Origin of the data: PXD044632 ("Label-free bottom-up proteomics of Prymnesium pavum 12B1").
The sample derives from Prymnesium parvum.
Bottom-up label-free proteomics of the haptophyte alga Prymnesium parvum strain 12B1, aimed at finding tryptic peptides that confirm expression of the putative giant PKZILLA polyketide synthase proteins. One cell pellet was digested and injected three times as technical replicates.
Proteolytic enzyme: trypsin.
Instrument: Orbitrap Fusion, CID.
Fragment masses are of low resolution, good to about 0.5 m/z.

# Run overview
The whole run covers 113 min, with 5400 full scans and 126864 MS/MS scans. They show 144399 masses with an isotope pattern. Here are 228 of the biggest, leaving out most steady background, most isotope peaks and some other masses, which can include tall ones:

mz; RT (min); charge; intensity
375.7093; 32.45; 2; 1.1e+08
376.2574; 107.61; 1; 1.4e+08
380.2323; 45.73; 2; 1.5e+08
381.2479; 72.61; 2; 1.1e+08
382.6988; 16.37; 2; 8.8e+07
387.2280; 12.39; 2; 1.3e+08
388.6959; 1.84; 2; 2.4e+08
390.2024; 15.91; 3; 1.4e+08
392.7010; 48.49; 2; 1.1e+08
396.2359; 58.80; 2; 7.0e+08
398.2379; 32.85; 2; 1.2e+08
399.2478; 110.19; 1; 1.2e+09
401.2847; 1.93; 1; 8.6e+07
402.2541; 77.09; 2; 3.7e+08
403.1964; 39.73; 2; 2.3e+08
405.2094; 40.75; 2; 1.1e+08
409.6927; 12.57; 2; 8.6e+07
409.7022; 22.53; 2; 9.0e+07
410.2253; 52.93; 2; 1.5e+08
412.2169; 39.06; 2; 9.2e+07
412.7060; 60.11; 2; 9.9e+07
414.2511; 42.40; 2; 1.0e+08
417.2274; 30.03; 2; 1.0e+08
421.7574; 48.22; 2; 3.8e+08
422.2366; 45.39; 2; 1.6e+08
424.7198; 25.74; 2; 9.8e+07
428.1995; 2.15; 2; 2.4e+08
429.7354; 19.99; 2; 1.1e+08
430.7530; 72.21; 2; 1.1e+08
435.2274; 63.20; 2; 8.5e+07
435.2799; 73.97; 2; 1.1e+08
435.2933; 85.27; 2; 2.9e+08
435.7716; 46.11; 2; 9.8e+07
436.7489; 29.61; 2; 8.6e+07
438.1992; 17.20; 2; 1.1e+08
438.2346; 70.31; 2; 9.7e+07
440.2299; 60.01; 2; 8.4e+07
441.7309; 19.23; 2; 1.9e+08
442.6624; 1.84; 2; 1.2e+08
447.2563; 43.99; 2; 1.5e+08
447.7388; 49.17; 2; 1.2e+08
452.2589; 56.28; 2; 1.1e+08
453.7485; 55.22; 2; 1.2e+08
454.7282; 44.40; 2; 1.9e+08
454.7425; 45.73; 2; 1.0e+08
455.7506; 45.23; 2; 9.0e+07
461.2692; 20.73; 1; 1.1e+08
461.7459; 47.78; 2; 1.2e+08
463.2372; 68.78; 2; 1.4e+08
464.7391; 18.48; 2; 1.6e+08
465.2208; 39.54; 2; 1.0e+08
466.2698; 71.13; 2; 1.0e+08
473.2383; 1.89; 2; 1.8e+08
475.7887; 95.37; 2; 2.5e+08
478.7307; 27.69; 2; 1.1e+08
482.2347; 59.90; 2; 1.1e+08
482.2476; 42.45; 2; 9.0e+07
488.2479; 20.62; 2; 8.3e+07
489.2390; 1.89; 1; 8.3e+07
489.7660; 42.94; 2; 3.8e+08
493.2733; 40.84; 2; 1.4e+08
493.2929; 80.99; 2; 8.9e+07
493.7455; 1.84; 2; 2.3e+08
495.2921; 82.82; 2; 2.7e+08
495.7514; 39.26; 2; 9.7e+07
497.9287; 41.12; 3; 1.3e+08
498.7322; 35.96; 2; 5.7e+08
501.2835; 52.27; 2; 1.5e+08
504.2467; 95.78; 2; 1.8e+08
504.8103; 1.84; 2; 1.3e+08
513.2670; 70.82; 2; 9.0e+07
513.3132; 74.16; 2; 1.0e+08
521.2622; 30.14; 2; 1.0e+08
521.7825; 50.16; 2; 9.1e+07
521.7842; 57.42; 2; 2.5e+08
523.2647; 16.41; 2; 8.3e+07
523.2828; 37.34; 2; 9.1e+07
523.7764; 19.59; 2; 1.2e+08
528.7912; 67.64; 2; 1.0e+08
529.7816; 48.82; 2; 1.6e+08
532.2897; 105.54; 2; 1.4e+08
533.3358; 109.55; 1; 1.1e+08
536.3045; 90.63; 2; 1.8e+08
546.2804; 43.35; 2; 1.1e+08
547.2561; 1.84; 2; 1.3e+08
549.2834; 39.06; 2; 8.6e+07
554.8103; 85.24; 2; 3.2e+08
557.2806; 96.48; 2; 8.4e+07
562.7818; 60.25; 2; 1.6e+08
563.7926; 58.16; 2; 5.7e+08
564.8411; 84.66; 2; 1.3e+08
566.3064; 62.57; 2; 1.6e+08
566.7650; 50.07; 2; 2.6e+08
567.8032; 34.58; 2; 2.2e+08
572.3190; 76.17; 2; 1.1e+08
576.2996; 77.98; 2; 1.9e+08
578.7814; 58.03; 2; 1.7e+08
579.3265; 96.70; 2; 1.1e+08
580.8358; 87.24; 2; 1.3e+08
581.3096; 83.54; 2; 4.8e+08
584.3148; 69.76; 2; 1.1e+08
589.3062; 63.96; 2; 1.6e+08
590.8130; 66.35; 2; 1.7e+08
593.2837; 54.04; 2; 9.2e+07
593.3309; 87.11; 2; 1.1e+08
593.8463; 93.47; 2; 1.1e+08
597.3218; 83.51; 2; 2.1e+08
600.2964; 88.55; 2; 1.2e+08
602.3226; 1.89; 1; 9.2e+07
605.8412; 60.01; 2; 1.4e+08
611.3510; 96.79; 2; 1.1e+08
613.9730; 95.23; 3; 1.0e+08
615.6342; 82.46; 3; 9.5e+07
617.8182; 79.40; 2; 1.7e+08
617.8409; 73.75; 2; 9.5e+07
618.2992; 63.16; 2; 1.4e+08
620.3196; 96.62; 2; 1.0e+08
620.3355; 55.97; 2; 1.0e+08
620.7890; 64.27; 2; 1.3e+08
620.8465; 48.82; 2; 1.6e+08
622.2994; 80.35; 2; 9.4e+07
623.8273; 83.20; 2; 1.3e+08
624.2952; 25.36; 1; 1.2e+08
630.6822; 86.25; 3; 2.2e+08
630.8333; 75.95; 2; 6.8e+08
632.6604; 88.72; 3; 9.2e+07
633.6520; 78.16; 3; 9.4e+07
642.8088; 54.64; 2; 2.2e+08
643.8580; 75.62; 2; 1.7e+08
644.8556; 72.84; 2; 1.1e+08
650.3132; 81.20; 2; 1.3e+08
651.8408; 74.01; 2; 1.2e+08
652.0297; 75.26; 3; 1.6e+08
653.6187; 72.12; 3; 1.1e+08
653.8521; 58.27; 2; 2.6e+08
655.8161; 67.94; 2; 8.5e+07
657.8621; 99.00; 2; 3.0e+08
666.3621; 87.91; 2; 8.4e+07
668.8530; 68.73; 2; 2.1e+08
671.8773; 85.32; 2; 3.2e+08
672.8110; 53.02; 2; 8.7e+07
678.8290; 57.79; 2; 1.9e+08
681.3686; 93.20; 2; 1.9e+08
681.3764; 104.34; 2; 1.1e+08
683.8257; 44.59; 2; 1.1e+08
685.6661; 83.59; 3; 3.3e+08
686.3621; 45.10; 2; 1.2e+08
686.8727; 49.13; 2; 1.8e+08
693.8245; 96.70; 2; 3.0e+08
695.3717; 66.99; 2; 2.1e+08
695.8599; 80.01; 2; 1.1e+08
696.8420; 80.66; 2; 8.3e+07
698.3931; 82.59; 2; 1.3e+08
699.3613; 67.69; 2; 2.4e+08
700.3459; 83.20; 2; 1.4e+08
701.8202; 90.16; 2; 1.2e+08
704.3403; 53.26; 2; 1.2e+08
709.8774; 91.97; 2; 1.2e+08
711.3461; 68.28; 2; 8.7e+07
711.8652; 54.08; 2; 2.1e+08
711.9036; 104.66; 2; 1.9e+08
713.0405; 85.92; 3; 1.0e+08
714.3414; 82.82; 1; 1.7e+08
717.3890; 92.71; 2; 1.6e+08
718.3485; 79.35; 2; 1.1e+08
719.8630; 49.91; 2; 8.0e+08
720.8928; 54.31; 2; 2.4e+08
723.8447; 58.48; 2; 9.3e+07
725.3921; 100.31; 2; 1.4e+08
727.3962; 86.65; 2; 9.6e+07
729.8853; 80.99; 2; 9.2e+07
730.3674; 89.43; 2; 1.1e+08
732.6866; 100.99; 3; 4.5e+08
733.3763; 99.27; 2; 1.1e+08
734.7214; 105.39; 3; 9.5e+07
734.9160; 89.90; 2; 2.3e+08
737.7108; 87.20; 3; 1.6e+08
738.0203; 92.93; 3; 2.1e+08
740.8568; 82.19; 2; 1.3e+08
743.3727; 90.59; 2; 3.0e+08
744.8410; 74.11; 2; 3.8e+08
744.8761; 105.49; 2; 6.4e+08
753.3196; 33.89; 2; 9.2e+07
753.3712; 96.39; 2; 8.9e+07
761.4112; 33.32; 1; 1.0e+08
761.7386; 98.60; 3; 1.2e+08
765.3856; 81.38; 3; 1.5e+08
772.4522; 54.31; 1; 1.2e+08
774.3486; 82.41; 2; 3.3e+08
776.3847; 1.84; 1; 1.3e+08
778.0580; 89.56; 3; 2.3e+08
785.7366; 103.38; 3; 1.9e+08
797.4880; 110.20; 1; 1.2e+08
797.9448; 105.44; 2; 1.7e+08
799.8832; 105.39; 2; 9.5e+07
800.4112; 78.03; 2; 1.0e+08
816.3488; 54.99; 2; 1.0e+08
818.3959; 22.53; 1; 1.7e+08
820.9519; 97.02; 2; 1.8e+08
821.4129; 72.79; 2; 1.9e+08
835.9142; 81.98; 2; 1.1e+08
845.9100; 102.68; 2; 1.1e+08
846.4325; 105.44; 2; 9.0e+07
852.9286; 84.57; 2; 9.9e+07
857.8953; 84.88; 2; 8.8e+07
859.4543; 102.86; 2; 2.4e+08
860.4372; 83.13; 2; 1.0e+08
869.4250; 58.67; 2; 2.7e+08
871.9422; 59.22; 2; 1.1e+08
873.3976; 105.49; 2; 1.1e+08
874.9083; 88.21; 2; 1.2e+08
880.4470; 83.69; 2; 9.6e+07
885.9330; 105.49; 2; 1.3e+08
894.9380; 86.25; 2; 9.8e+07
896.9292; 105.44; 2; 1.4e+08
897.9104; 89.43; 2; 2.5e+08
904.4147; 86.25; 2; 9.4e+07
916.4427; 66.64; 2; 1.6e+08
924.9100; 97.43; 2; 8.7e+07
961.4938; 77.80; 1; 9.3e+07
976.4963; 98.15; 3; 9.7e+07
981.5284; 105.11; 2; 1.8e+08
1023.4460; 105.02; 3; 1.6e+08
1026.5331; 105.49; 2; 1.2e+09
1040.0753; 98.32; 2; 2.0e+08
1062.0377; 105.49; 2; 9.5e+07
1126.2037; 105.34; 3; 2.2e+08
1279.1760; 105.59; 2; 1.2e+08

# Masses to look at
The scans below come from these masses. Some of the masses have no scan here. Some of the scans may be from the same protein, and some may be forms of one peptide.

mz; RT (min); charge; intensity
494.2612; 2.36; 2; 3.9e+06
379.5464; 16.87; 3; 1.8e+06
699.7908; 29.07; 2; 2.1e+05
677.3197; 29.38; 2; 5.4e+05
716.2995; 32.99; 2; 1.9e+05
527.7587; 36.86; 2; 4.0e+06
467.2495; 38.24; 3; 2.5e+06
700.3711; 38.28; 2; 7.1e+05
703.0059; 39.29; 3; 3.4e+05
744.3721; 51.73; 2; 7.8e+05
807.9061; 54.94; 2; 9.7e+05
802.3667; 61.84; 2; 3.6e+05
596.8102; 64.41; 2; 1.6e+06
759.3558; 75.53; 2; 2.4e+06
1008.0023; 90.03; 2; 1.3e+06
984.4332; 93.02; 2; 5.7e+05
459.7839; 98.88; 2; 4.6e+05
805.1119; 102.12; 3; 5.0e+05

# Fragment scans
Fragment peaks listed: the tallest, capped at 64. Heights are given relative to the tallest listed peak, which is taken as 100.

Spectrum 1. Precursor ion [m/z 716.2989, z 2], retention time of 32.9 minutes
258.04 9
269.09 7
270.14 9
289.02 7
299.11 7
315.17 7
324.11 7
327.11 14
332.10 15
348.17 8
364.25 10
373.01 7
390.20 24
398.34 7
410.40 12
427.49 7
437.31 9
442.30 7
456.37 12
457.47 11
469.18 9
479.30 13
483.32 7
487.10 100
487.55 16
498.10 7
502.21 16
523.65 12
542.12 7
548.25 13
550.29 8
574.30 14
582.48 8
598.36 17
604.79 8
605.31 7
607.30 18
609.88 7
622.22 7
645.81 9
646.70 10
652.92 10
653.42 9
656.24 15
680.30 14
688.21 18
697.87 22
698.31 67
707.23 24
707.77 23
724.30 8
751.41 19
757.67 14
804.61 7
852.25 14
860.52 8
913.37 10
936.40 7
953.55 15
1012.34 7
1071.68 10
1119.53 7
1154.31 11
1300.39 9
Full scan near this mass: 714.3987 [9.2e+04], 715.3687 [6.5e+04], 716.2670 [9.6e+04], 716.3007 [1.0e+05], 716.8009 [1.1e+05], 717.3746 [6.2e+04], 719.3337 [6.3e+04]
Leading candidate: MSSNC(+57.02)TSNAFANK [very high, 99%]
Protein: SAP domain-containing protein (AB1Y20_009436, A0AB34K5P4)
Assigned peaks:
258.04 9 none
269.09 7 none
270.14 9 none
289.02 7 none
299.11 7 none
315.17 7 y3-NH3
324.11 7 none
327.11 14 none
332.10 15 y3
348.17 8 none
364.25 10 none
373.01 7 none
390.20 24 none
398.34 7 none
410.40 12 none
427.49 7 none
437.31 9 none
442.30 7 none
456.37 12 none
457.47 11 none
469.18 9 none
479.30 13 y4
483.32 7 none
487.10 100 none
487.55 16 none
498.10 7 none
502.21 16 none
523.65 12 none
542.12 7 none
548.25 13 none
550.29 8 y5
574.30 14 none
582.48 8 none
598.36 17 none
604.79 8 none
605.31 7 none
607.30 18 y11²⁺
609.88 7 none
622.22 7 none
645.81 9 none
646.70 10 none
652.92 10 none
653.42 9 none
656.24 15 none
680.30 14 none
688.21 18 none
697.87 22 none
698.31 67 none
707.23 24 p-H2O²⁺
707.77 23 none
724.30 8 none
751.41 19 y7
757.67 14 none
804.61 7 none
852.25 14 y8
860.52 8 none
913.37 10 none
936.40 7 b9-NH3
953.55 15 b9
1012.34 7 y9
1071.68 10 none
1119.53 7 none
1154.31 11 b11-NH3
1300.39 9 y12

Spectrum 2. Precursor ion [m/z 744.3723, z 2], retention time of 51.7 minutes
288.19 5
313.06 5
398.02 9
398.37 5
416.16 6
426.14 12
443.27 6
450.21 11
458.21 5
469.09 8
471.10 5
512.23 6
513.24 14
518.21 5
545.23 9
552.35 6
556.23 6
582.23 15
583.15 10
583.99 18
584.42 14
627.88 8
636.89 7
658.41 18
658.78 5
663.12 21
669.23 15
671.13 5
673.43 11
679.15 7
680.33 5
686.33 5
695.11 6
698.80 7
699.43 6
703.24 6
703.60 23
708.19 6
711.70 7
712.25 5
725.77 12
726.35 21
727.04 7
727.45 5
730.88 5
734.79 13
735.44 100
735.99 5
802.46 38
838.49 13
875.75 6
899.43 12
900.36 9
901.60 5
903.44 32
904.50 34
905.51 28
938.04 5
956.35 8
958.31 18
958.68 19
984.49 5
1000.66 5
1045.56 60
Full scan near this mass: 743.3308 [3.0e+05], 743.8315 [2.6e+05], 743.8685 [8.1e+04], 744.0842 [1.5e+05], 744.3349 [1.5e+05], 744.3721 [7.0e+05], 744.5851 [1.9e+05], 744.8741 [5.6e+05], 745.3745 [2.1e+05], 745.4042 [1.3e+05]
Leading candidate: QSGGISGVEQEQIR [very high, 99%]
Protein: SAP domain-containing protein (AB1Y20_009436, A0AB34K5P4)
Assigned peaks:
288.19 5 y2
313.06 5 b4-NH3
398.02 9 none
398.37 5 y3-H2O
416.16 6 y3
426.14 12 b5-NH3
443.27 6 b5
450.21 11 none
458.21 5 none
469.09 8 none
471.10 5 none
512.23 6 b6-H2O
513.24 14 b6-NH3
518.21 5 none
545.23 9 y4
552.35 6 none
556.23 6 none
582.23 15 none
583.15 10 none
583.99 18 none
584.42 14 none
627.88 8 none
636.89 7 y12²⁺
658.41 18 a8
658.78 5 none
663.12 21 none
669.23 15 none
671.13 5 none
673.43 11 y5
679.15 7 none
680.33 5 none
686.33 5 b8
695.11 6 none
698.80 7 none
699.43 6 none
703.24 6 none
703.60 23 none
708.19 6 none
711.70 7 none
712.25 5 none
725.77 12 none
726.35 21 none
727.04 7 none
727.45 5 none
730.88 5 none
734.79 13 none
735.44 100 p-H2O²⁺
735.99 5 none
802.46 38 y6
838.49 13 none
875.75 6 none
899.43 12 none
900.36 9 none
901.60 5 none
903.44 32 none
904.50 34 none
905.51 28 none
938.04 5 none
956.35 8 none
958.31 18 none
958.68 19 y8
984.49 5 none
1000.66 5 none
1045.56 60 y9

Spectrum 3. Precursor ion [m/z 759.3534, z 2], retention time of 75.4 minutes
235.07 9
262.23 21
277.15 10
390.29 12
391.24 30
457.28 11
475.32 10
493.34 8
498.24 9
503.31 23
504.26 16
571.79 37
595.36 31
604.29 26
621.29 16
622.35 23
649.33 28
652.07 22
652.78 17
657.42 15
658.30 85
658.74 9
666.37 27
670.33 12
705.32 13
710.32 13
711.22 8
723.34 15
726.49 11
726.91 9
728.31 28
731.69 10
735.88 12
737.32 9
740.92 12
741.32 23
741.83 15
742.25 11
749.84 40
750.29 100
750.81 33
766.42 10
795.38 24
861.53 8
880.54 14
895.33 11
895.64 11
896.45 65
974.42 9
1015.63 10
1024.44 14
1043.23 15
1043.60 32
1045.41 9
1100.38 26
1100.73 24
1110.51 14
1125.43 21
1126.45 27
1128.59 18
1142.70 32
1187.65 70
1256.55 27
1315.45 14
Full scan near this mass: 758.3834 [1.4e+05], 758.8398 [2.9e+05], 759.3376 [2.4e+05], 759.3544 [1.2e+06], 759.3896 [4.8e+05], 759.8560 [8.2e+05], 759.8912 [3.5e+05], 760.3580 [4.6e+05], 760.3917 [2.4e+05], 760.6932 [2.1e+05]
Leading candidate: TTQSGFTEYLQDK [very high, 99%]
Protein: Uricase (AB1Y20_015332, A0AB34K0E8)
Assigned peaks:
235.07 9 none
262.23 21 y2
277.15 10 none
390.29 12 y3
391.24 30 none
457.28 11 b5-H2O
475.32 10 b5
493.34 8 none
498.24 9 none
503.31 23 y4
504.26 16 none
571.79 37 none
595.36 31 none
604.29 26 b6-H2O
621.29 16 none
622.35 23 b6
649.33 28 y5-NH3 or y11-H2O²⁺
652.07 22 none
652.78 17 none
657.42 15 none
658.30 85 y11²⁺
658.74 9 none
666.37 27 y5
670.33 12 none
705.32 13 b7-H2O
710.32 13 none
711.22 8 none
723.34 15 b7
726.49 11 none
726.91 9 none
728.31 28 none
731.69 10 none
735.88 12 none
737.32 9 none
740.92 12 none
741.32 23 none
741.83 15 none
742.25 11 none
749.84 40 none
750.29 100 p-H2O²⁺
750.81 33 none
766.42 10 none
795.38 24 y6
861.53 8 none
880.54 14 none
895.33 11 none
895.64 11 none
896.45 65 y7
974.42 9 none
1015.63 10 b9
1024.44 14 none
1043.23 15 none
1043.60 32 y8
1045.41 9 none
1100.38 26 y9
1100.73 24 none
1110.51 14 b10-H2O
1125.43 21 none
1126.45 27 none
1128.59 18 b10
1142.70 32 none
1187.65 70 y10
1256.55 27 b11
1315.45 14 y11

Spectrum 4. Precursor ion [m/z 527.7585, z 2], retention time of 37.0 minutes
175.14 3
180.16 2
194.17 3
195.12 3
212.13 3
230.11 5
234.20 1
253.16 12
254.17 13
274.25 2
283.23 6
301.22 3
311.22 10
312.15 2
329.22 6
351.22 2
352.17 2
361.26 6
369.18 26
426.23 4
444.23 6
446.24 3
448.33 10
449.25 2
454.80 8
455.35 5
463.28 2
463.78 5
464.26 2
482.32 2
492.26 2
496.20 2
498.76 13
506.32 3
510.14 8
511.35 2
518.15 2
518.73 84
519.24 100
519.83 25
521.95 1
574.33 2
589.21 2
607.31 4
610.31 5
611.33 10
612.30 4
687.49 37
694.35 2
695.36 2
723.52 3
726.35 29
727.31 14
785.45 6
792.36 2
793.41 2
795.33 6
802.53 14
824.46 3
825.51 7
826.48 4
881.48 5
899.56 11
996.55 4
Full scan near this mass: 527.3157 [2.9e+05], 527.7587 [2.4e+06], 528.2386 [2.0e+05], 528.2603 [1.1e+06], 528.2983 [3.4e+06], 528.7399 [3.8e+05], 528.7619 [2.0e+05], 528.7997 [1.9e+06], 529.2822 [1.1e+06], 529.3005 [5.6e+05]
Leading candidate: AGTVDYSSVR [very high, 99%]
Protein: Uricase (AB1Y20_015332, A0AB34K0E8)
Assigned peaks:
175.14 3 y1
180.16 2 none
194.17 3 none
195.12 3 none
212.13 3 b3-H2O
230.11 5 b3
234.20 1 none
253.16 12 none
254.17 13 none
274.25 2 y2
283.23 6 none
301.22 3 a4
311.22 10 b4-H2O
312.15 2 none
329.22 6 b4
351.22 2 none
352.17 2 none
361.26 6 y3
369.18 26 none
426.23 4 b5-H2O
444.23 6 b5
446.24 3 none
448.33 10 y4
449.25 2 y4 iso1
454.80 8 y8-H2O²⁺
455.35 5 none
463.28 2 none
463.78 5 y8²⁺
464.26 2 none
482.32 2 none
492.26 2 none
496.20 2 none
498.76 13 none
506.32 3 none
510.14 8 none
511.35 2 none
518.15 2 none
518.73 84 none
519.24 100 p-H2O²⁺
519.83 25 none
521.95 1 none
574.33 2 none
589.21 2 b6-H2O
607.31 4 b6
610.31 5 none
611.33 10 y5
612.30 4 y5 iso1
687.49 37 none
694.35 2 b7
695.36 2 none
723.52 3 none
726.35 29 y6
727.31 14 y6 iso1
785.45 6 none
792.36 2 none
793.41 2 none
795.33 6 none
802.53 14 none
824.46 3 none
825.51 7 y7
826.48 4 y7 iso1
881.48 5 none
899.56 11 none
996.55 4 none

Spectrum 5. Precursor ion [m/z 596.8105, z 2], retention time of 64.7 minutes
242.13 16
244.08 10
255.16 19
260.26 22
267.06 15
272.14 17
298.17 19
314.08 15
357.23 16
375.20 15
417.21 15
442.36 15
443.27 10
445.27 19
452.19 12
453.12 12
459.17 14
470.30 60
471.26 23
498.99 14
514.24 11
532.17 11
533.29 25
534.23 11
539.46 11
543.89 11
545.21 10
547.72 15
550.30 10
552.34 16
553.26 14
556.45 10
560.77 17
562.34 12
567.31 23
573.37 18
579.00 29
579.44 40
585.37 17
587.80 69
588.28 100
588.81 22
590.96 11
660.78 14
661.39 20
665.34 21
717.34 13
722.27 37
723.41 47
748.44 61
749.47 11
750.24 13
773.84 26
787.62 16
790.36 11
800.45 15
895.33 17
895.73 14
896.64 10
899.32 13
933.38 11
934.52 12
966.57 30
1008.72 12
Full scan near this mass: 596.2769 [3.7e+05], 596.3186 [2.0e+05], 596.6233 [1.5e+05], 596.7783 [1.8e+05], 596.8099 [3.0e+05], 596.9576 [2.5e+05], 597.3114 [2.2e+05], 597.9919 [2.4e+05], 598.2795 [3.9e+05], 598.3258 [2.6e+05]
Leading candidate: SPLFSQSADIK [very high, 99%]
Protein: Protein transport protein SEC24 (AB1Y20_007747, A0AB34ISS6)
Assigned peaks:
242.13 16 none
244.08 10 none
255.16 19 none
260.26 22 y2
267.06 15 none
272.14 17 none
298.17 19 b3
314.08 15 none
357.23 16 y3-H2O
375.20 15 y3
417.21 15 a4
442.36 15 none
443.27 10 none
445.27 19 b4
452.19 12 none
453.12 12 none
459.17 14 none
470.30 60 none
471.26 23 none
498.99 14 none
514.24 11 none
532.17 11 none
533.29 25 y5
534.23 11 y5 iso1
539.46 11 none
543.89 11 none
545.21 10 none
547.72 15 none
550.30 10 none
552.34 16 none
553.26 14 none
556.45 10 none
560.77 17 none
562.34 12 none
567.31 23 none
573.37 18 none
579.00 29 none
579.44 40 none
585.37 17 none
587.80 69 p-H2O²⁺
588.28 100 none
588.81 22 none
590.96 11 none
660.78 14 none
661.39 20 y6
665.34 21 none
717.34 13 none
722.27 37 none
723.41 47 none
748.44 61 y7
749.47 11 y7 iso1
750.24 13 none
773.84 26 none
787.62 16 none
790.36 11 none
800.45 15 b8-H2O
895.33 17 y8
895.73 14 none
896.64 10 none
899.32 13 none
933.38 11 b9
934.52 12 none
966.57 30 none
1008.72 12 none

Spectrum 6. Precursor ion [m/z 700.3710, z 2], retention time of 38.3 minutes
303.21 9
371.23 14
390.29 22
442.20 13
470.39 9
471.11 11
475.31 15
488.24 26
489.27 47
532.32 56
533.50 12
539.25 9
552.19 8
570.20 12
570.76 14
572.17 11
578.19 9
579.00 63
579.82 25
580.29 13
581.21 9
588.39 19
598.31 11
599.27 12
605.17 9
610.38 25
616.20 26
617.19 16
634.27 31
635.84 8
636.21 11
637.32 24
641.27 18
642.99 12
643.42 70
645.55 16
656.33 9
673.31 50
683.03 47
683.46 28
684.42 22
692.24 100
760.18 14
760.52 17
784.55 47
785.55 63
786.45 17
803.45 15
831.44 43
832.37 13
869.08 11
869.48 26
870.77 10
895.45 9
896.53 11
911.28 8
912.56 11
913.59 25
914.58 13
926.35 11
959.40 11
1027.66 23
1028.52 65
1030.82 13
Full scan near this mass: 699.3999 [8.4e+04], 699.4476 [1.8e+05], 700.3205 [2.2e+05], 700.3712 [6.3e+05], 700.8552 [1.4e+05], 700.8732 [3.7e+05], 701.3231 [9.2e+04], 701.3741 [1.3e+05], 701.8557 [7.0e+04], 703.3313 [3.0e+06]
Leading candidate: DEKDQPVVVSGVK [very high, 99%]
Protein: Uricase (AB1Y20_015332, A0AB34K0E8)
Assigned peaks:
303.21 9 y3
371.23 14 none
390.29 22 y4
442.20 13 none
470.39 9 none
471.11 11 b4-NH3
475.31 15 none
488.24 26 b4
489.27 47 y5
532.32 56 none
533.50 12 none
539.25 9 none
552.19 8 none
570.20 12 none
570.76 14 none
572.17 11 none
578.19 9 none
579.00 63 none
579.82 25 none
580.29 13 none
581.21 9 none
588.39 19 y6
598.31 11 b5-H2O
599.27 12 b5-NH3
605.17 9 none
610.38 25 none
616.20 26 b5
617.19 16 none
634.27 31 none
635.84 8 none
636.21 11 none
637.32 24 none
641.27 18 none
642.99 12 y12²⁺
643.42 70 none
645.55 16 none
656.33 9 none
673.31 50 none
683.03 47 none
683.46 28 none
684.42 22 none
692.24 100 p-NH3²⁺
760.18 14 none
760.52 17 none
784.55 47 y8
785.55 63 none
786.45 17 none
803.45 15 none
831.44 43 none
832.37 13 none
869.08 11 none
869.48 26 none
870.77 10 none
895.45 9 none
896.53 11 none
911.28 8 none
912.56 11 y9
913.59 25 none
914.58 13 none
926.35 11 none
959.40 11 none
1027.66 23 y10
1028.52 65 none
1030.82 13 none

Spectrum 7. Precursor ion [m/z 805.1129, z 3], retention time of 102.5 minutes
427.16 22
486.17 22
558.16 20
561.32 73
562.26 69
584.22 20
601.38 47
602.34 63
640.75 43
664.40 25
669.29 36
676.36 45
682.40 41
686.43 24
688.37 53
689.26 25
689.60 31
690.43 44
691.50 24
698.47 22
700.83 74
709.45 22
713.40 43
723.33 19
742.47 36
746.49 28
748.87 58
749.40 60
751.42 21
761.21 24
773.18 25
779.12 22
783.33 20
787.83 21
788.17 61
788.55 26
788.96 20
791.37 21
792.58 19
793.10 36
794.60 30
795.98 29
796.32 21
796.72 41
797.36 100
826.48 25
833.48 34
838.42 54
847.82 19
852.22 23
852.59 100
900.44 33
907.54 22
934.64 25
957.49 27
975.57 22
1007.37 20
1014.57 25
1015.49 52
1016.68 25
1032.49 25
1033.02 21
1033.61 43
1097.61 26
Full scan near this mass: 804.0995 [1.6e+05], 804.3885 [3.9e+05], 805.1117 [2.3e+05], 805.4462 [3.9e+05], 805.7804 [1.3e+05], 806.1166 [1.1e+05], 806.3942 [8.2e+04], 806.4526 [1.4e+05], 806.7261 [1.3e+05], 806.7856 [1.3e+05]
Leading candidate: not identified

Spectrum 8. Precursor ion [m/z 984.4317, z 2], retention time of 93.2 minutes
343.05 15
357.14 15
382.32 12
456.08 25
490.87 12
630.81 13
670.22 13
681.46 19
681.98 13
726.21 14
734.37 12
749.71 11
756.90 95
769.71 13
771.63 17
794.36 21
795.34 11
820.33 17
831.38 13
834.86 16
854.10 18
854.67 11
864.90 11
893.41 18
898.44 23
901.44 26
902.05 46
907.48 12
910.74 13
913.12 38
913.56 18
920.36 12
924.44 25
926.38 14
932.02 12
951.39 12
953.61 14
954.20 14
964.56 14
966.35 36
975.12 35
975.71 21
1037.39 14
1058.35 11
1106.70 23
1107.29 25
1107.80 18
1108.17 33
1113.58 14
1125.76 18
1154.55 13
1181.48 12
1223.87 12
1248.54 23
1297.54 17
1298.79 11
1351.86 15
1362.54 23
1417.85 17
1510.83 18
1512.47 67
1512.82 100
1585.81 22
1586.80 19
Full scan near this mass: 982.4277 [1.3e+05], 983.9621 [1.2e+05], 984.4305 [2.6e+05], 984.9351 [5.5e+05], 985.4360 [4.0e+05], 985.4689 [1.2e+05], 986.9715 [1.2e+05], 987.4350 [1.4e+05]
Leading candidate: not identified

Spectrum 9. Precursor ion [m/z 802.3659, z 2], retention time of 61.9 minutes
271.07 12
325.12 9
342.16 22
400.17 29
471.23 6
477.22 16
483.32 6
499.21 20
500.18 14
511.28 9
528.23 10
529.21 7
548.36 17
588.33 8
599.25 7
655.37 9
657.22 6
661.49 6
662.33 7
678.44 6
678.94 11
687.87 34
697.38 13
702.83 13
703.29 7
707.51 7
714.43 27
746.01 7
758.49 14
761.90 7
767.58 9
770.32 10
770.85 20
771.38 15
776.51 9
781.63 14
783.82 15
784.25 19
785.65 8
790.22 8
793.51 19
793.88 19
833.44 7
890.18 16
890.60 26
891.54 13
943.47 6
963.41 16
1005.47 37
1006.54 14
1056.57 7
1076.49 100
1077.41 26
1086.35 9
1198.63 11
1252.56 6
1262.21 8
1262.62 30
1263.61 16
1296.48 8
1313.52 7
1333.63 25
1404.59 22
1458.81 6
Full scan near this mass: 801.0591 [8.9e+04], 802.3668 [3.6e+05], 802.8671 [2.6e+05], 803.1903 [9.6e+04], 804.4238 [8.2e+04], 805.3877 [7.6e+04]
Leading candidate: AQAAWADGGDIAADGSK [very high, 99%]
Protein: RING-type E3 ubiquitin transferase (AB1Y20_001788, A0AB34KCD7)
Assigned peaks:
271.07 12 b3
325.12 9 b4-NH3
342.16 22 b4
400.17 29 none
471.23 6 none
477.22 16 y5
483.32 6 none
499.21 20 none
500.18 14 none
511.28 9 b5-NH3
528.23 10 b5
529.21 7 none
548.36 17 y6
588.33 8 none
599.25 7 b6
655.37 9 none
657.22 6 none
661.49 6 y7
662.33 7 none
678.44 6 none
678.94 11 none
687.87 34 none
697.38 13 b7-NH3
702.83 13 y15²⁺
703.29 7 none
707.51 7 none
714.43 27 b7
746.01 7 none
758.49 14 none
761.90 7 none
767.58 9 none
770.32 10 none
770.85 20 none
771.38 15 b8
776.51 9 y8
781.63 14 none
783.82 15 none
784.25 19 none
785.65 8 none
790.22 8 none
793.51 19 p-H2O²⁺
793.88 19 none
833.44 7 y9
890.18 16 none
890.60 26 none
891.54 13 none
943.47 6 b10
963.41 16 none
1005.47 37 y11
1006.54 14 y11 iso1
1056.57 7 b11
1076.49 100 y12
1077.41 26 y12 iso1
1086.35 9 none
1198.63 11 b13
1252.56 6 none
1262.21 8 none
1262.62 30 y13
1263.61 16 y13 iso1
1296.48 8 b14-NH3
1313.52 7 b14
1333.63 25 y14
1404.59 22 y15
1458.81 6 none

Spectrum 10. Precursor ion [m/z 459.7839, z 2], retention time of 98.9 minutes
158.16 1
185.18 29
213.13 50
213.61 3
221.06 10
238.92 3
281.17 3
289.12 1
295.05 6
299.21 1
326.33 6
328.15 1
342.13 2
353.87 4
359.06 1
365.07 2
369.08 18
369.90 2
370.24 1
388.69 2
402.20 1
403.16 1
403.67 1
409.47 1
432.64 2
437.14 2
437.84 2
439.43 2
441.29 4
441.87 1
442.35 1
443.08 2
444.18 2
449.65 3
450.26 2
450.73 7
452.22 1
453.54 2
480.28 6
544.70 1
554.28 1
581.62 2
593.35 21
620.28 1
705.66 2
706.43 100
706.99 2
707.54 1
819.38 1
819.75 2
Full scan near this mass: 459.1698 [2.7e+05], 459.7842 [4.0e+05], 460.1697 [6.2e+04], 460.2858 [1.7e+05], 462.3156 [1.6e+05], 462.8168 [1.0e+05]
Leading candidate: VLLLDAFK [very high, 99%]
Protein: WD repeat-containing protein 82 (AB1Y20_022711, A0AB34JJL4)
Assigned peaks:
158.16 1 none
185.18 29 a2
213.13 50 b2
213.61 3 none
221.06 10 none
238.92 3 none
281.17 3 none
289.12 1 none
295.05 6 none
299.21 1 none
326.33 6 b3
328.15 1 none
342.13 2 none
353.87 4 y6²⁺
359.06 1 none
365.07 2 y3
369.08 18 none
369.90 2 none
370.24 1 none
388.69 2 none
402.20 1 none
403.16 1 none
403.67 1 none
409.47 1 none
432.64 2 none
437.14 2 none
437.84 2 none
439.43 2 b4
441.29 4 none
441.87 1 none
442.35 1 none
443.08 2 none
444.18 2 none
449.65 3 none
450.26 2 none
450.73 7 p-H2O²⁺
452.22 1 none
453.54 2 none
480.28 6 y4
544.70 1 none
554.28 1 none
581.62 2 none
593.35 21 y5
620.28 1 none
705.66 2 none
706.43 100 y6
706.99 2 none
707.54 1 none
819.38 1 none
819.75 2 none

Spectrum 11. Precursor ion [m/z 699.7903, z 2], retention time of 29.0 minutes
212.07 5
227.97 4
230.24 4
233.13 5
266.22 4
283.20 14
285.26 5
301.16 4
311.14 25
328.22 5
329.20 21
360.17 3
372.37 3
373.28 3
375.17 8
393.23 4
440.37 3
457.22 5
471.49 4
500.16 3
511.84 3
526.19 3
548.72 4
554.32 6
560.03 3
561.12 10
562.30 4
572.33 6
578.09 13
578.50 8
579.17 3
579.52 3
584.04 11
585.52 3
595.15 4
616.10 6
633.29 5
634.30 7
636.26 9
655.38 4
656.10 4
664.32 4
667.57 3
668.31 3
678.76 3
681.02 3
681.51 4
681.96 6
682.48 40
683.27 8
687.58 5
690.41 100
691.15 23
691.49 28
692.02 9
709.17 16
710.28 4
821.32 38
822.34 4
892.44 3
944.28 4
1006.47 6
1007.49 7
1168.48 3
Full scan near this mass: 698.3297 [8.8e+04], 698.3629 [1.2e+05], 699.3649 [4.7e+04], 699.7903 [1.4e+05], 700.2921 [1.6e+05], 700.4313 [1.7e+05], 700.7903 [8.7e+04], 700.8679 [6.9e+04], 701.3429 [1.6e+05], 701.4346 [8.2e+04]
Leading candidate: MTC(+57.02)NAMPNSSSAK [very high, 99%]
Protein: Protein transport protein SEC24 (AB1Y20_007747, A0AB34ISS6)
Assigned peaks:
212.07 5 none
227.97 4 none
230.24 4 none
233.13 5 b2
266.22 4 none
283.20 14 none
285.26 5 none
301.16 4 none
311.14 25 none
328.22 5 none
329.20 21 none
360.17 3 none
372.37 3 none
373.28 3 none
375.17 8 b3-H2O or y4-NH3
393.23 4 b3
440.37 3 none
457.22 5 none
471.49 4 none
500.16 3 none
511.84 3 none
526.19 3 none
548.72 4 none
554.32 6 none
560.03 3 none
561.12 10 b5-NH3
562.30 4 b5-NH3 iso1
572.33 6 none
578.09 13 b5
578.50 8 none
579.17 3 none
579.52 3 none
584.04 11 y11²⁺
585.52 3 none
595.15 4 none
616.10 6 none
633.29 5 none
634.30 7 y12²⁺
636.26 9 none
655.38 4 none
656.10 4 none
664.32 4 none
667.57 3 none
668.31 3 none
678.76 3 none
681.02 3 none
681.51 4 none
681.96 6 none
682.48 40 none
683.27 8 none
687.58 5 none
690.41 100 y7
691.15 23 none
691.49 28 none
692.02 9 none
709.17 16 b6
710.28 4 b6 iso1
821.32 38 y8
822.34 4 y8 iso1
892.44 3 none
944.28 4 none
1006.47 6 y10
1007.49 7 b9
1168.48 3 none

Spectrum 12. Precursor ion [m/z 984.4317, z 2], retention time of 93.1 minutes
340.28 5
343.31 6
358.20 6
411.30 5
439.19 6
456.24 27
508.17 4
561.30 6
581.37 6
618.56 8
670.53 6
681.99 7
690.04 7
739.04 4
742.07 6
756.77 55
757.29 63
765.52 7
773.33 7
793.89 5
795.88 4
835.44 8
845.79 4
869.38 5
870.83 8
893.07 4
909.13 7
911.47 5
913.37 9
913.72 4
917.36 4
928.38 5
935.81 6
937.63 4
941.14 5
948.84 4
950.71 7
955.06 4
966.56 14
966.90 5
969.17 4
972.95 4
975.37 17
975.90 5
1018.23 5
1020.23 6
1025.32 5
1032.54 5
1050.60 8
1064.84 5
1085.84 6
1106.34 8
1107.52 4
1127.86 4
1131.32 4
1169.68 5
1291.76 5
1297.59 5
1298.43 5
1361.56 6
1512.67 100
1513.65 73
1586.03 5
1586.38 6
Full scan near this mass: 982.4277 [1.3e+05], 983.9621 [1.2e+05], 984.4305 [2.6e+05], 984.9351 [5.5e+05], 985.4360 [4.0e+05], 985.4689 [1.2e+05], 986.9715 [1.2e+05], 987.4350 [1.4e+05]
Leading candidate: LNEVPPDYFC(+57.02)DLDGEGK [low, 50%]
Protein: Protein transport protein SEC24 (AB1Y20_007747, A0AB34ISS6), if the peptide is right
Assigned peaks:
340.28 5 b3-NH3
343.31 6 none
358.20 6 none
411.30 5 none
439.19 6 b4-NH3
456.24 27 b4
508.17 4 none
561.30 6 none
581.37 6 none
618.56 8 y6
670.53 6 none
681.99 7 none
690.04 7 none
739.04 4 none
742.07 6 none
756.77 55 none
757.29 63 y13²⁺
765.52 7 b7
773.33 7 none
793.89 5 none
795.88 4 none
835.44 8 none
845.79 4 none
869.38 5 none
870.83 8 y15²⁺
893.07 4 none
909.13 7 none
911.47 5 b8-NH3
913.37 9 none
913.72 4 none
917.36 4 none
928.38 5 none
935.81 6 none
937.63 4 none
941.14 5 none
948.84 4 none
950.71 7 none
955.06 4 none
966.56 14 none
966.90 5 none
969.17 4 none
972.95 4 none
975.37 17 p-H2O²⁺
975.90 5 none
1018.23 5 none
1020.23 6 none
1025.32 5 none
1032.54 5 none
1050.60 8 none
1064.84 5 none
1085.84 6 none
1106.34 8 none
1107.52 4 none
1127.86 4 none
1131.32 4 none
1169.68 5 none
1291.76 5 none
1297.59 5 none
1298.43 5 none
1361.56 6 none
1512.67 100 y13
1513.65 73 y13 iso1
1586.03 5 none
1586.38 6 none

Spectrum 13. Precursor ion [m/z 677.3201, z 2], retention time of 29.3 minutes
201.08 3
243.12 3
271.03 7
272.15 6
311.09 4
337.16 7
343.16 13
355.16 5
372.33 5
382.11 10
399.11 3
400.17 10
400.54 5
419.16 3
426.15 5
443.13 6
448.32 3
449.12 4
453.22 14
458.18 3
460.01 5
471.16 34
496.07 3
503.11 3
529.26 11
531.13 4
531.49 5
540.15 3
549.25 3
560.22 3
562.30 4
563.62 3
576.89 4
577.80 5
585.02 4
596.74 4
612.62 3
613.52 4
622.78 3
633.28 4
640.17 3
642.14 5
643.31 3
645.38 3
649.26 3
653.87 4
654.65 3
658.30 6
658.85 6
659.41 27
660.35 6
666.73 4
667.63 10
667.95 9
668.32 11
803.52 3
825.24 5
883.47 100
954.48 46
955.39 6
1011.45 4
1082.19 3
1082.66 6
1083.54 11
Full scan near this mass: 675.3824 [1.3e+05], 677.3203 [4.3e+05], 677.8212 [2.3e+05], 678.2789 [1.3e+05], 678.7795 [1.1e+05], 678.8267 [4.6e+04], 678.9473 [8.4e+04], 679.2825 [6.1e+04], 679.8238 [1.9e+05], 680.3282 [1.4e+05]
Leading candidate: AGAAEAPQEADAPR [very high, 99%]
Protein: Uncharacterized protein (AB1Y20_013714, A0AB34II27)
Assigned peaks:
201.08 3 none
243.12 3 a4
271.03 7 b4
272.15 6 y2
311.09 4 none
337.16 7 none
343.16 13 y3
355.16 5 none
372.33 5 none
382.11 10 b5-H2O
399.11 3 none
400.17 10 b5
400.54 5 none
419.16 3 none
426.15 5 none
443.13 6 a6
448.32 3 none
449.12 4 none
453.22 14 b6-H2O
458.18 3 y4
460.01 5 none
471.16 34 b6
496.07 3 none
503.11 3 none
529.26 11 y5
531.13 4 none
531.49 5 none
540.15 3 none
549.25 3 none
560.22 3 none
562.30 4 none
563.62 3 none
576.89 4 none
577.80 5 y11²⁺
585.02 4 none
596.74 4 none
612.62 3 none
613.52 4 none
622.78 3 none
633.28 4 none
640.17 3 none
642.14 5 none
643.31 3 none
645.38 3 none
649.26 3 none
653.87 4 none
654.65 3 none
658.30 6 y6
658.85 6 none
659.41 27 none
660.35 6 none
666.73 4 none
667.63 10 none
667.95 9 none
668.32 11 p-H2O²⁺
803.52 3 none
825.24 5 none
883.47 100 y8
954.48 46 y9
955.39 6 y9 iso1
1011.45 4 b11
1082.19 3 none
1082.66 6 none
1083.54 11 y10

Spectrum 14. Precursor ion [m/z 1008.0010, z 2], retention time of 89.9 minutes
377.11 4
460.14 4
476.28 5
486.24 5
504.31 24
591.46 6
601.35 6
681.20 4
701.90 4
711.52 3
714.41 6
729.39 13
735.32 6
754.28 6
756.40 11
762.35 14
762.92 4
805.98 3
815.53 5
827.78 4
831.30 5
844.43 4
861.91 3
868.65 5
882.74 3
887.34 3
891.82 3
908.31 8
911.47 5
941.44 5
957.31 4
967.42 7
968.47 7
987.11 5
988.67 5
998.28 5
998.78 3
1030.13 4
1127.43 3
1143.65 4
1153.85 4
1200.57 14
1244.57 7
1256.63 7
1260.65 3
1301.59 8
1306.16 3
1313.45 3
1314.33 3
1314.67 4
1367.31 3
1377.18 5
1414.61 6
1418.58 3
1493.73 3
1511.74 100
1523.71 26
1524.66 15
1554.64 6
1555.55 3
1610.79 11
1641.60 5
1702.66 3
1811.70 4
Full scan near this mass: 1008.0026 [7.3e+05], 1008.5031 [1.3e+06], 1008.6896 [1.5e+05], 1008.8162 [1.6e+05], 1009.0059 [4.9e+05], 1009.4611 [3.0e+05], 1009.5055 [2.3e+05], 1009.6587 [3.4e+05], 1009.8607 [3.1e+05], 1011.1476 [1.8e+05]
Leading candidate: SPGYVPLTGGELDQPLSER [very high, 99%]
Protein: Protein transport protein SEC24 (AB1Y20_007747, A0AB34ISS6)
Assigned peaks:
377.11 4 a4
460.14 4 none
476.28 5 a5
486.24 5 none
504.31 24 y4 or b5
591.46 6 none
601.35 6 none
681.20 4 none
701.90 4 none
711.52 3 none
714.41 6 b7
729.39 13 y6
735.32 6 none
754.28 6 none
756.40 11 y14²⁺
762.35 14 none
762.92 4 none
805.98 3 y15²⁺
815.53 5 b8
827.78 4 none
831.30 5 none
844.43 4 y7
861.91 3 none
868.65 5 none
882.74 3 none
887.34 3 none
891.82 3 none
908.31 8 none
911.47 5 b10-H2O
941.44 5 none
957.31 4 none
967.42 7 none
968.47 7 none
987.11 5 none
988.67 5 none
998.28 5 none
998.78 3 none
1030.13 4 none
1127.43 3 none
1143.65 4 none
1153.85 4 none
1200.57 14 y11
1244.57 7 none
1256.63 7 none
1260.65 3 none
1301.59 8 y12
1306.16 3 none
1313.45 3 none
1314.33 3 none
1314.67 4 none
1367.31 3 none
1377.18 5 none
1414.61 6 none
1418.58 3 none
1493.73 3 none
1511.74 100 y14
1523.71 26 none
1524.66 15 none
1554.64 6 none
1555.55 3 none
1610.79 11 y15
1641.60 5 none
1702.66 3 none
1811.70 4 none

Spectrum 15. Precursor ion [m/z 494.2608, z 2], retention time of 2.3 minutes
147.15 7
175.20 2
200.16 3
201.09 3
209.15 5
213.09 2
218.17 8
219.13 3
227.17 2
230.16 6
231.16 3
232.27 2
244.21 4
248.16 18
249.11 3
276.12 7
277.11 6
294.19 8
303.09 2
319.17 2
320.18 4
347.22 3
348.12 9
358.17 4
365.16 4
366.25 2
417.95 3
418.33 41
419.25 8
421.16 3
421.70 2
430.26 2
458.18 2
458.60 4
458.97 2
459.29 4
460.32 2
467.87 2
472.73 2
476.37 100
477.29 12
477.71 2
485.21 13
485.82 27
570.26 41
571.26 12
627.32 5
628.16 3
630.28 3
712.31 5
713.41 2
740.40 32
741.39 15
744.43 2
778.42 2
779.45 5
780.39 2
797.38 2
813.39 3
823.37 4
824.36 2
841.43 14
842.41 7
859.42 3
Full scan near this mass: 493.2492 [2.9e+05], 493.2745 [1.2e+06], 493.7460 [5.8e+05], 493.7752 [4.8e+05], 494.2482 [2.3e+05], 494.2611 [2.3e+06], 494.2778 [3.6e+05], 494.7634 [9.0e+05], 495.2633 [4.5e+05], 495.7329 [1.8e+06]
Leading candidate: RSNPDGITK [very high, 99%]
Protein: Uricase (AB1Y20_015332, A0AB34K0E8)
Assigned peaks:
147.15 7 y1
175.20 2 none
200.16 3 none
201.09 3 none
209.15 5 none
213.09 2 none
218.17 8 none
219.13 3 none
227.17 2 b2-NH3
230.16 6 y2-H2O
231.16 3 none
232.27 2 none
244.21 4 b2
248.16 18 y2
249.11 3 none
276.12 7 none
277.11 6 none
294.19 8 none
303.09 2 none
319.17 2 none
320.18 4 none
347.22 3 none
348.12 9 none
358.17 4 b3
365.16 4 none
366.25 2 none
417.95 3 none
418.33 41 y4
419.25 8 y4 iso1
421.16 3 none
421.70 2 none
430.26 2 none
458.18 2 none
458.60 4 none
458.97 2 none
459.29 4 none
460.32 2 none
467.87 2 none
472.73 2 none
476.37 100 none
477.29 12 none
477.71 2 none
485.21 13 p-H2O²⁺
485.82 27 none
570.26 41 b5
571.26 12 b5 iso1
627.32 5 b6
628.16 3 b6 iso1
630.28 3 y6
712.31 5 none
713.41 2 none
740.40 32 b7
741.39 15 b7 iso1
744.43 2 y7
778.42 2 none
779.45 5 none
780.39 2 none
797.38 2 none
813.39 3 none
823.37 4 b8-H2O
824.36 2 none
841.43 14 b8
842.41 7 b8 iso1
859.42 3 none

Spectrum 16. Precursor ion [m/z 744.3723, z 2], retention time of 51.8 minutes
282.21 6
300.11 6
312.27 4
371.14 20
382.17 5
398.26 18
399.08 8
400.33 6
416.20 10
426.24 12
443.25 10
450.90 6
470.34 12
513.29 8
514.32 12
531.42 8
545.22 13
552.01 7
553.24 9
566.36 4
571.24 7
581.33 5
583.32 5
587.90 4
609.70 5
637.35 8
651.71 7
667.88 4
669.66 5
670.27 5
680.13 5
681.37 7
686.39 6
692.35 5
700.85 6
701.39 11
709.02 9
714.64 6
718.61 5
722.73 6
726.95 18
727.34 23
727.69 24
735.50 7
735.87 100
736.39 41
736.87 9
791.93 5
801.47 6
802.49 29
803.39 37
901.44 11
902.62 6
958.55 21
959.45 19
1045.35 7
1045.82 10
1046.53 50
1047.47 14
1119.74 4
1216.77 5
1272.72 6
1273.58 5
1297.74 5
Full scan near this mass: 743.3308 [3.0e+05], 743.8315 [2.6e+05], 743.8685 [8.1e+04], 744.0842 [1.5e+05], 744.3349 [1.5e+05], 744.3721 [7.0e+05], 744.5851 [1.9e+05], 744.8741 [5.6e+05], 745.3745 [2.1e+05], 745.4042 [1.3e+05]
Same precursor as scan 2 and at about the same time. The peaks in common include scan 2's b5, b8, y3, y4, y6 and y8.
Leading candidate: QSGGISGVEQEQIR [very high, 99%]
Protein: SAP domain-containing protein (AB1Y20_009436, A0AB34K5P4)
Assigned peaks:
282.21 6 none
300.11 6 none
312.27 4 b4-H2O
371.14 20 none
382.17 5 none
398.26 18 y3-H2O
399.08 8 none
400.33 6 none
416.20 10 y3
426.24 12 b5-NH3
443.25 10 b5
450.90 6 none
470.34 12 none
513.29 8 b6-NH3
514.32 12 y9-H2O²⁺
531.42 8 none
545.22 13 y4
552.01 7 none
553.24 9 none
566.36 4 none
571.24 7 none
581.33 5 none
583.32 5 none
587.90 4 none
609.70 5 none
637.35 8 none
651.71 7 none
667.88 4 none
669.66 5 none
670.27 5 none
680.13 5 none
681.37 7 none
686.39 6 b8
692.35 5 none
700.85 6 none
701.39 11 none
709.02 9 none
714.64 6 none
718.61 5 none
722.73 6 none
726.95 18 none
727.34 23 none
727.69 24 none
735.50 7 none
735.87 100 p-H2O²⁺
736.39 41 none
736.87 9 none
791.93 5 none
801.47 6 none
802.49 29 y6
803.39 37 none
901.44 11 y7
902.62 6 y7 iso1
958.55 21 y8
959.45 19 none
1045.35 7 none
1045.82 10 none
1046.53 50 none
1047.47 14 none
1119.74 4 none
1216.77 5 none
1272.72 6 y12
1273.58 5 y12 iso1
1297.74 5 none

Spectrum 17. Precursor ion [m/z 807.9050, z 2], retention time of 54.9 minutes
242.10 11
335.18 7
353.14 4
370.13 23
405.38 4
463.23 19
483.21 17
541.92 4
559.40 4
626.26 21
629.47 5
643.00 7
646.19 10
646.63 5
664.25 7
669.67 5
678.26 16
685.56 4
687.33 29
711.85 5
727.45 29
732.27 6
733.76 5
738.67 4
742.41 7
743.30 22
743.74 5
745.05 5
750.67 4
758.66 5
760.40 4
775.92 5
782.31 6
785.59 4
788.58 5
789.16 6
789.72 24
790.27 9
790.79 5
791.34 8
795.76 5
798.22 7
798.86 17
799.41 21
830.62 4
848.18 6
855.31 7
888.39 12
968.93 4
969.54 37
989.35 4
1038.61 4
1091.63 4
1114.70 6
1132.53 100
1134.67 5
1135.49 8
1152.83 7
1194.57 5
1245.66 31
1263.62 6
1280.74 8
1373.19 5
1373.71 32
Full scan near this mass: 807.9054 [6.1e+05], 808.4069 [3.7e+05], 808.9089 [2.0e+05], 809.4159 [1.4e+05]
Leading candidate: LQQIYNQTYGATSK [very high, 99%]
Protein: SAP domain-containing protein (AB1Y20_009436, A0AB34K5P4)
Assigned peaks:
242.10 11 b2
335.18 7 y3
353.14 4 b3-NH3
370.13 23 b3
405.38 4 none
463.23 19 y5
483.21 17 b4
541.92 4 none
559.40 4 none
626.26 21 y6
629.47 5 b5-NH3
643.00 7 none
646.19 10 b5
646.63 5 none
664.25 7 none
669.67 5 none
678.26 16 y12-H2O²⁺
685.56 4 none
687.33 29 y12²⁺
711.85 5 none
727.45 29 y7
732.27 6 a6
733.76 5 none
738.67 4 none
742.41 7 b6-H2O
743.30 22 b6-NH3
743.74 5 none
745.05 5 none
750.67 4 none
758.66 5 none
760.40 4 b6
775.92 5 none
782.31 6 none
785.59 4 none
788.58 5 none
789.16 6 none
789.72 24 none
790.27 9 none
790.79 5 none
791.34 8 none
795.76 5 none
798.22 7 none
798.86 17 p-H2O²⁺
799.41 21 none
830.62 4 none
848.18 6 none
855.31 7 y8
888.39 12 b7
968.93 4 none
969.54 37 y9
989.35 4 b8
1038.61 4 none
1091.63 4 none
1114.70 6 none
1132.53 100 y10
1134.67 5 b9-H2O
1135.49 8 b9-NH3
1152.83 7 none
1194.57 5 none
1245.66 31 y11
1263.62 6 b11-NH3
1280.74 8 b11
1373.19 5 none
1373.71 32 y12

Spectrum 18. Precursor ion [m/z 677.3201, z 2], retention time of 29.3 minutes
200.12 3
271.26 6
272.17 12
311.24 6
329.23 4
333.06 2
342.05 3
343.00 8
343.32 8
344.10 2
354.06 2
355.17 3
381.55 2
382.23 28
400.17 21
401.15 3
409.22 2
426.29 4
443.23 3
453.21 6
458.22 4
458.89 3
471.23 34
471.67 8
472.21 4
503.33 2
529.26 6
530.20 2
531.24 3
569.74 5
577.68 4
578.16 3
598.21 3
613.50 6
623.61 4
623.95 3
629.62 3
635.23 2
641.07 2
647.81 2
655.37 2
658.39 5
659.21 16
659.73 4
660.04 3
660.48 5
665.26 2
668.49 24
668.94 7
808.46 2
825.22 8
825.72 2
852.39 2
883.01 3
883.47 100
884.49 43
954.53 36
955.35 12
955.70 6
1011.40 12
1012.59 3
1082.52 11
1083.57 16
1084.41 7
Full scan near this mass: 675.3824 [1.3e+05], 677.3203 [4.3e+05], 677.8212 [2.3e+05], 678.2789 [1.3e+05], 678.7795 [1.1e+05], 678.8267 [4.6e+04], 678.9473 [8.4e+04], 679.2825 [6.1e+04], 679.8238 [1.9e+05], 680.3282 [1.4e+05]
The same precursor as scan 13 and at about the same time. Shared peaks include that scan's y2, y3, y4, y5, y6, y8, y9 and y10.
Leading candidate: AGAAEAPQEADAPR [very high, 99%]
Protein: Uncharacterized protein (AB1Y20_013714, A0AB34II27)
Assigned peaks:
200.12 3 b3
271.26 6 b4
272.17 12 y2
311.24 6 none
329.23 4 none
333.06 2 none
342.05 3 none
343.00 8 none
343.32 8 y3
344.10 2 none
354.06 2 none
355.17 3 none
381.55 2 none
382.23 28 b5-H2O
400.17 21 b5
401.15 3 b5 iso1
409.22 2 none
426.29 4 none
443.23 3 a6
453.21 6 b6-H2O
458.22 4 y4
458.89 3 none
471.23 34 b6
471.67 8 none
472.21 4 none
503.33 2 none
529.26 6 y5
530.20 2 y5 iso1
531.24 3 none
569.74 5 none
577.68 4 none
578.16 3 none
598.21 3 none
613.50 6 none
623.61 4 none
623.95 3 none
629.62 3 none
635.23 2 none
641.07 2 none
647.81 2 none
655.37 2 none
658.39 5 y6
659.21 16 none
659.73 4 none
660.04 3 none
660.48 5 none
665.26 2 none
668.49 24 p-H2O²⁺
668.94 7 none
808.46 2 b9-NH3
825.22 8 b9
825.72 2 none
852.39 2 none
883.01 3 none
883.47 100 y8
884.49 43 y8 iso1
954.53 36 y9
955.35 12 y9 iso1
955.70 6 none
1011.40 12 b11
1012.59 3 b11 iso1
1082.52 11 b12
1083.57 16 y10
1084.41 7 y10 iso1

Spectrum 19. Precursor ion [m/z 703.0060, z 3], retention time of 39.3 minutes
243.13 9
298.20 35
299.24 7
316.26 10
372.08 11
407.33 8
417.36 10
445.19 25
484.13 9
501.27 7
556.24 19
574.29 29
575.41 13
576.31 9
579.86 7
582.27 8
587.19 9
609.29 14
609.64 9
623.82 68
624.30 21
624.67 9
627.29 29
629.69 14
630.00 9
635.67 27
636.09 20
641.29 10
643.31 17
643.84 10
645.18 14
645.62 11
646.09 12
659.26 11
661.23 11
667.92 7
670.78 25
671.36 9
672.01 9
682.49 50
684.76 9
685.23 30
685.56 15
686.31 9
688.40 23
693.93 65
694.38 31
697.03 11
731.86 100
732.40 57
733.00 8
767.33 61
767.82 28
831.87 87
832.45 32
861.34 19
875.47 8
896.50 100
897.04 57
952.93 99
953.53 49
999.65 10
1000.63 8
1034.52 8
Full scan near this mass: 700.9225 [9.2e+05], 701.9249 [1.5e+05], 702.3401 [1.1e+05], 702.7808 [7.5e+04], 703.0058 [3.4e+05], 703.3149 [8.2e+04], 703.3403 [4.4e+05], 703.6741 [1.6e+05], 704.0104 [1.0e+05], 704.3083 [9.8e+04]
Leading candidate: TTLEEASEPSGSSSAVSRPSK [high, 90%]
Protein: RING-type E3 ubiquitin transferase (AB1Y20_001788, A0AB34KCD7)
Assigned peaks:
243.13 9 none
298.20 35 b3-H2O
299.24 7 none
316.26 10 b3
372.08 11 none
407.33 8 none
417.36 10 none
445.19 25 b4
484.13 9 none
501.27 7 none
556.24 19 b5-H2O or y5-H2O
574.29 29 y5 or b5
575.41 13 none
576.31 9 none
579.86 7 none
582.27 8 none
587.19 9 none
609.29 14 none
609.64 9 none
623.82 68 y13²⁺
624.30 21 none
624.67 9 none
627.29 29 b6-H2O
629.69 14 none
630.00 9 none
635.67 27 none
636.09 20 none
641.29 10 none
643.31 17 none
643.84 10 none
645.18 14 none
645.62 11 none
646.09 12 none
659.26 11 none
661.23 11 none
667.92 7 none
670.78 25 none
671.36 9 none
672.01 9 none
682.49 50 b14²⁺
684.76 9 none
685.23 30 none
685.56 15 none
686.31 9 none
688.40 23 y14²⁺
693.93 65 none
694.38 31 none
697.03 11 p-H2O³⁺
731.86 100 y15²⁺
732.40 57 none
733.00 8 none
767.33 61 y16²⁺ or b16²⁺
767.82 28 none
831.87 87 y17²⁺
832.45 32 none
861.34 19 b8
875.47 8 none
896.50 100 y18²⁺
897.04 57 none
952.93 99 y19²⁺
953.53 49 none
999.65 10 none
1000.63 8 none
1034.52 8 none

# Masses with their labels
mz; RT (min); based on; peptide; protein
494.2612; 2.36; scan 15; RSNPDGITK; Uricase (A0AB34K0E8)
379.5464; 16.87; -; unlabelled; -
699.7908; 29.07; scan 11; MTC(+57.02)NAMPNSSSAK; Protein transport protein SEC24 (A0AB34ISS6)
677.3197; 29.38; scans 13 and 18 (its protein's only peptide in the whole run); AGAAEAPQEADAPR; Uncharacterized protein (A0AB34II27) (rests on one peptide)
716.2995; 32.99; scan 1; MSSNC(+57.02)TSNAFANK; SAP domain-containing protein (A0AB34K5P4)
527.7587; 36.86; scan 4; AGTVDYSSVR; Uricase (A0AB34K0E8)
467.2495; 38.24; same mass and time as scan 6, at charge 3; DEKDQPVVVSGVK; Uricase (A0AB34K0E8)
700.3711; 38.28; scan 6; DEKDQPVVVSGVK; Uricase (A0AB34K0E8)
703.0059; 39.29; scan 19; TTLEEASEPSGSSSAVSRPSK; RING-type E3 ubiquitin transferase (A0AB34KCD7)
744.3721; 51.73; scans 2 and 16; QSGGISGVEQEQIR; SAP domain-containing protein (A0AB34K5P4)
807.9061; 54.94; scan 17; LQQIYNQTYGATSK; SAP domain-containing protein (A0AB34K5P4)
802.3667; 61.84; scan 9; AQAAWADGGDIAADGSK; RING-type E3 ubiquitin transferase (A0AB34KCD7)
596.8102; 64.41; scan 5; SPLFSQSADIK; Protein transport protein SEC24 (A0AB34ISS6)
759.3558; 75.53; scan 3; TTQSGFTEYLQDK; Uricase (A0AB34K0E8)
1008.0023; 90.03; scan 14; SPGYVPLTGGELDQPLSER; Protein transport protein SEC24 (A0AB34ISS6)
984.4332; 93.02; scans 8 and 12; LNEVPPDYFC(+57.02)DLDGEGK (only a guess); Protein transport protein SEC24 (A0AB34ISS6), if the peptide is right
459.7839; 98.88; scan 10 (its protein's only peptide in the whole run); VLLLDAFK; WD repeat-containing protein 82 (A0AB34JJL4) (rests on one peptide)
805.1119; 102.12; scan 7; unlabelled; -

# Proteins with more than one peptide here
- Scans 1, 2, 16 and 17: 3 peptides of SAP domain-containing protein (AB1Y20_009436, A0AB34K5P4). These scans cover residues 300-312, 348-361 and 473-486 of its 489 residues.
- Scans 3, 4, 6 and 15: 4 peptides of Uricase (AB1Y20_015332, A0AB34K0E8). These scans cover residues 25-33, 174-186, 193-205 and 232-241 of its 329 residues.
- Scans 5, 11 and 14: 3 peptides of Protein transport protein SEC24 (AB1Y20_007747, A0AB34ISS6). These scans cover residues 98-116, 173-185 and 699-709 of its 881 residues. Scan 12 may belong here too.
- Scans 9 and 19: 2 peptides of RING-type E3 ubiquitin transferase (AB1Y20_001788, A0AB34KCD7). These scans cover residues 29-49 and 110-126 of its 346 residues.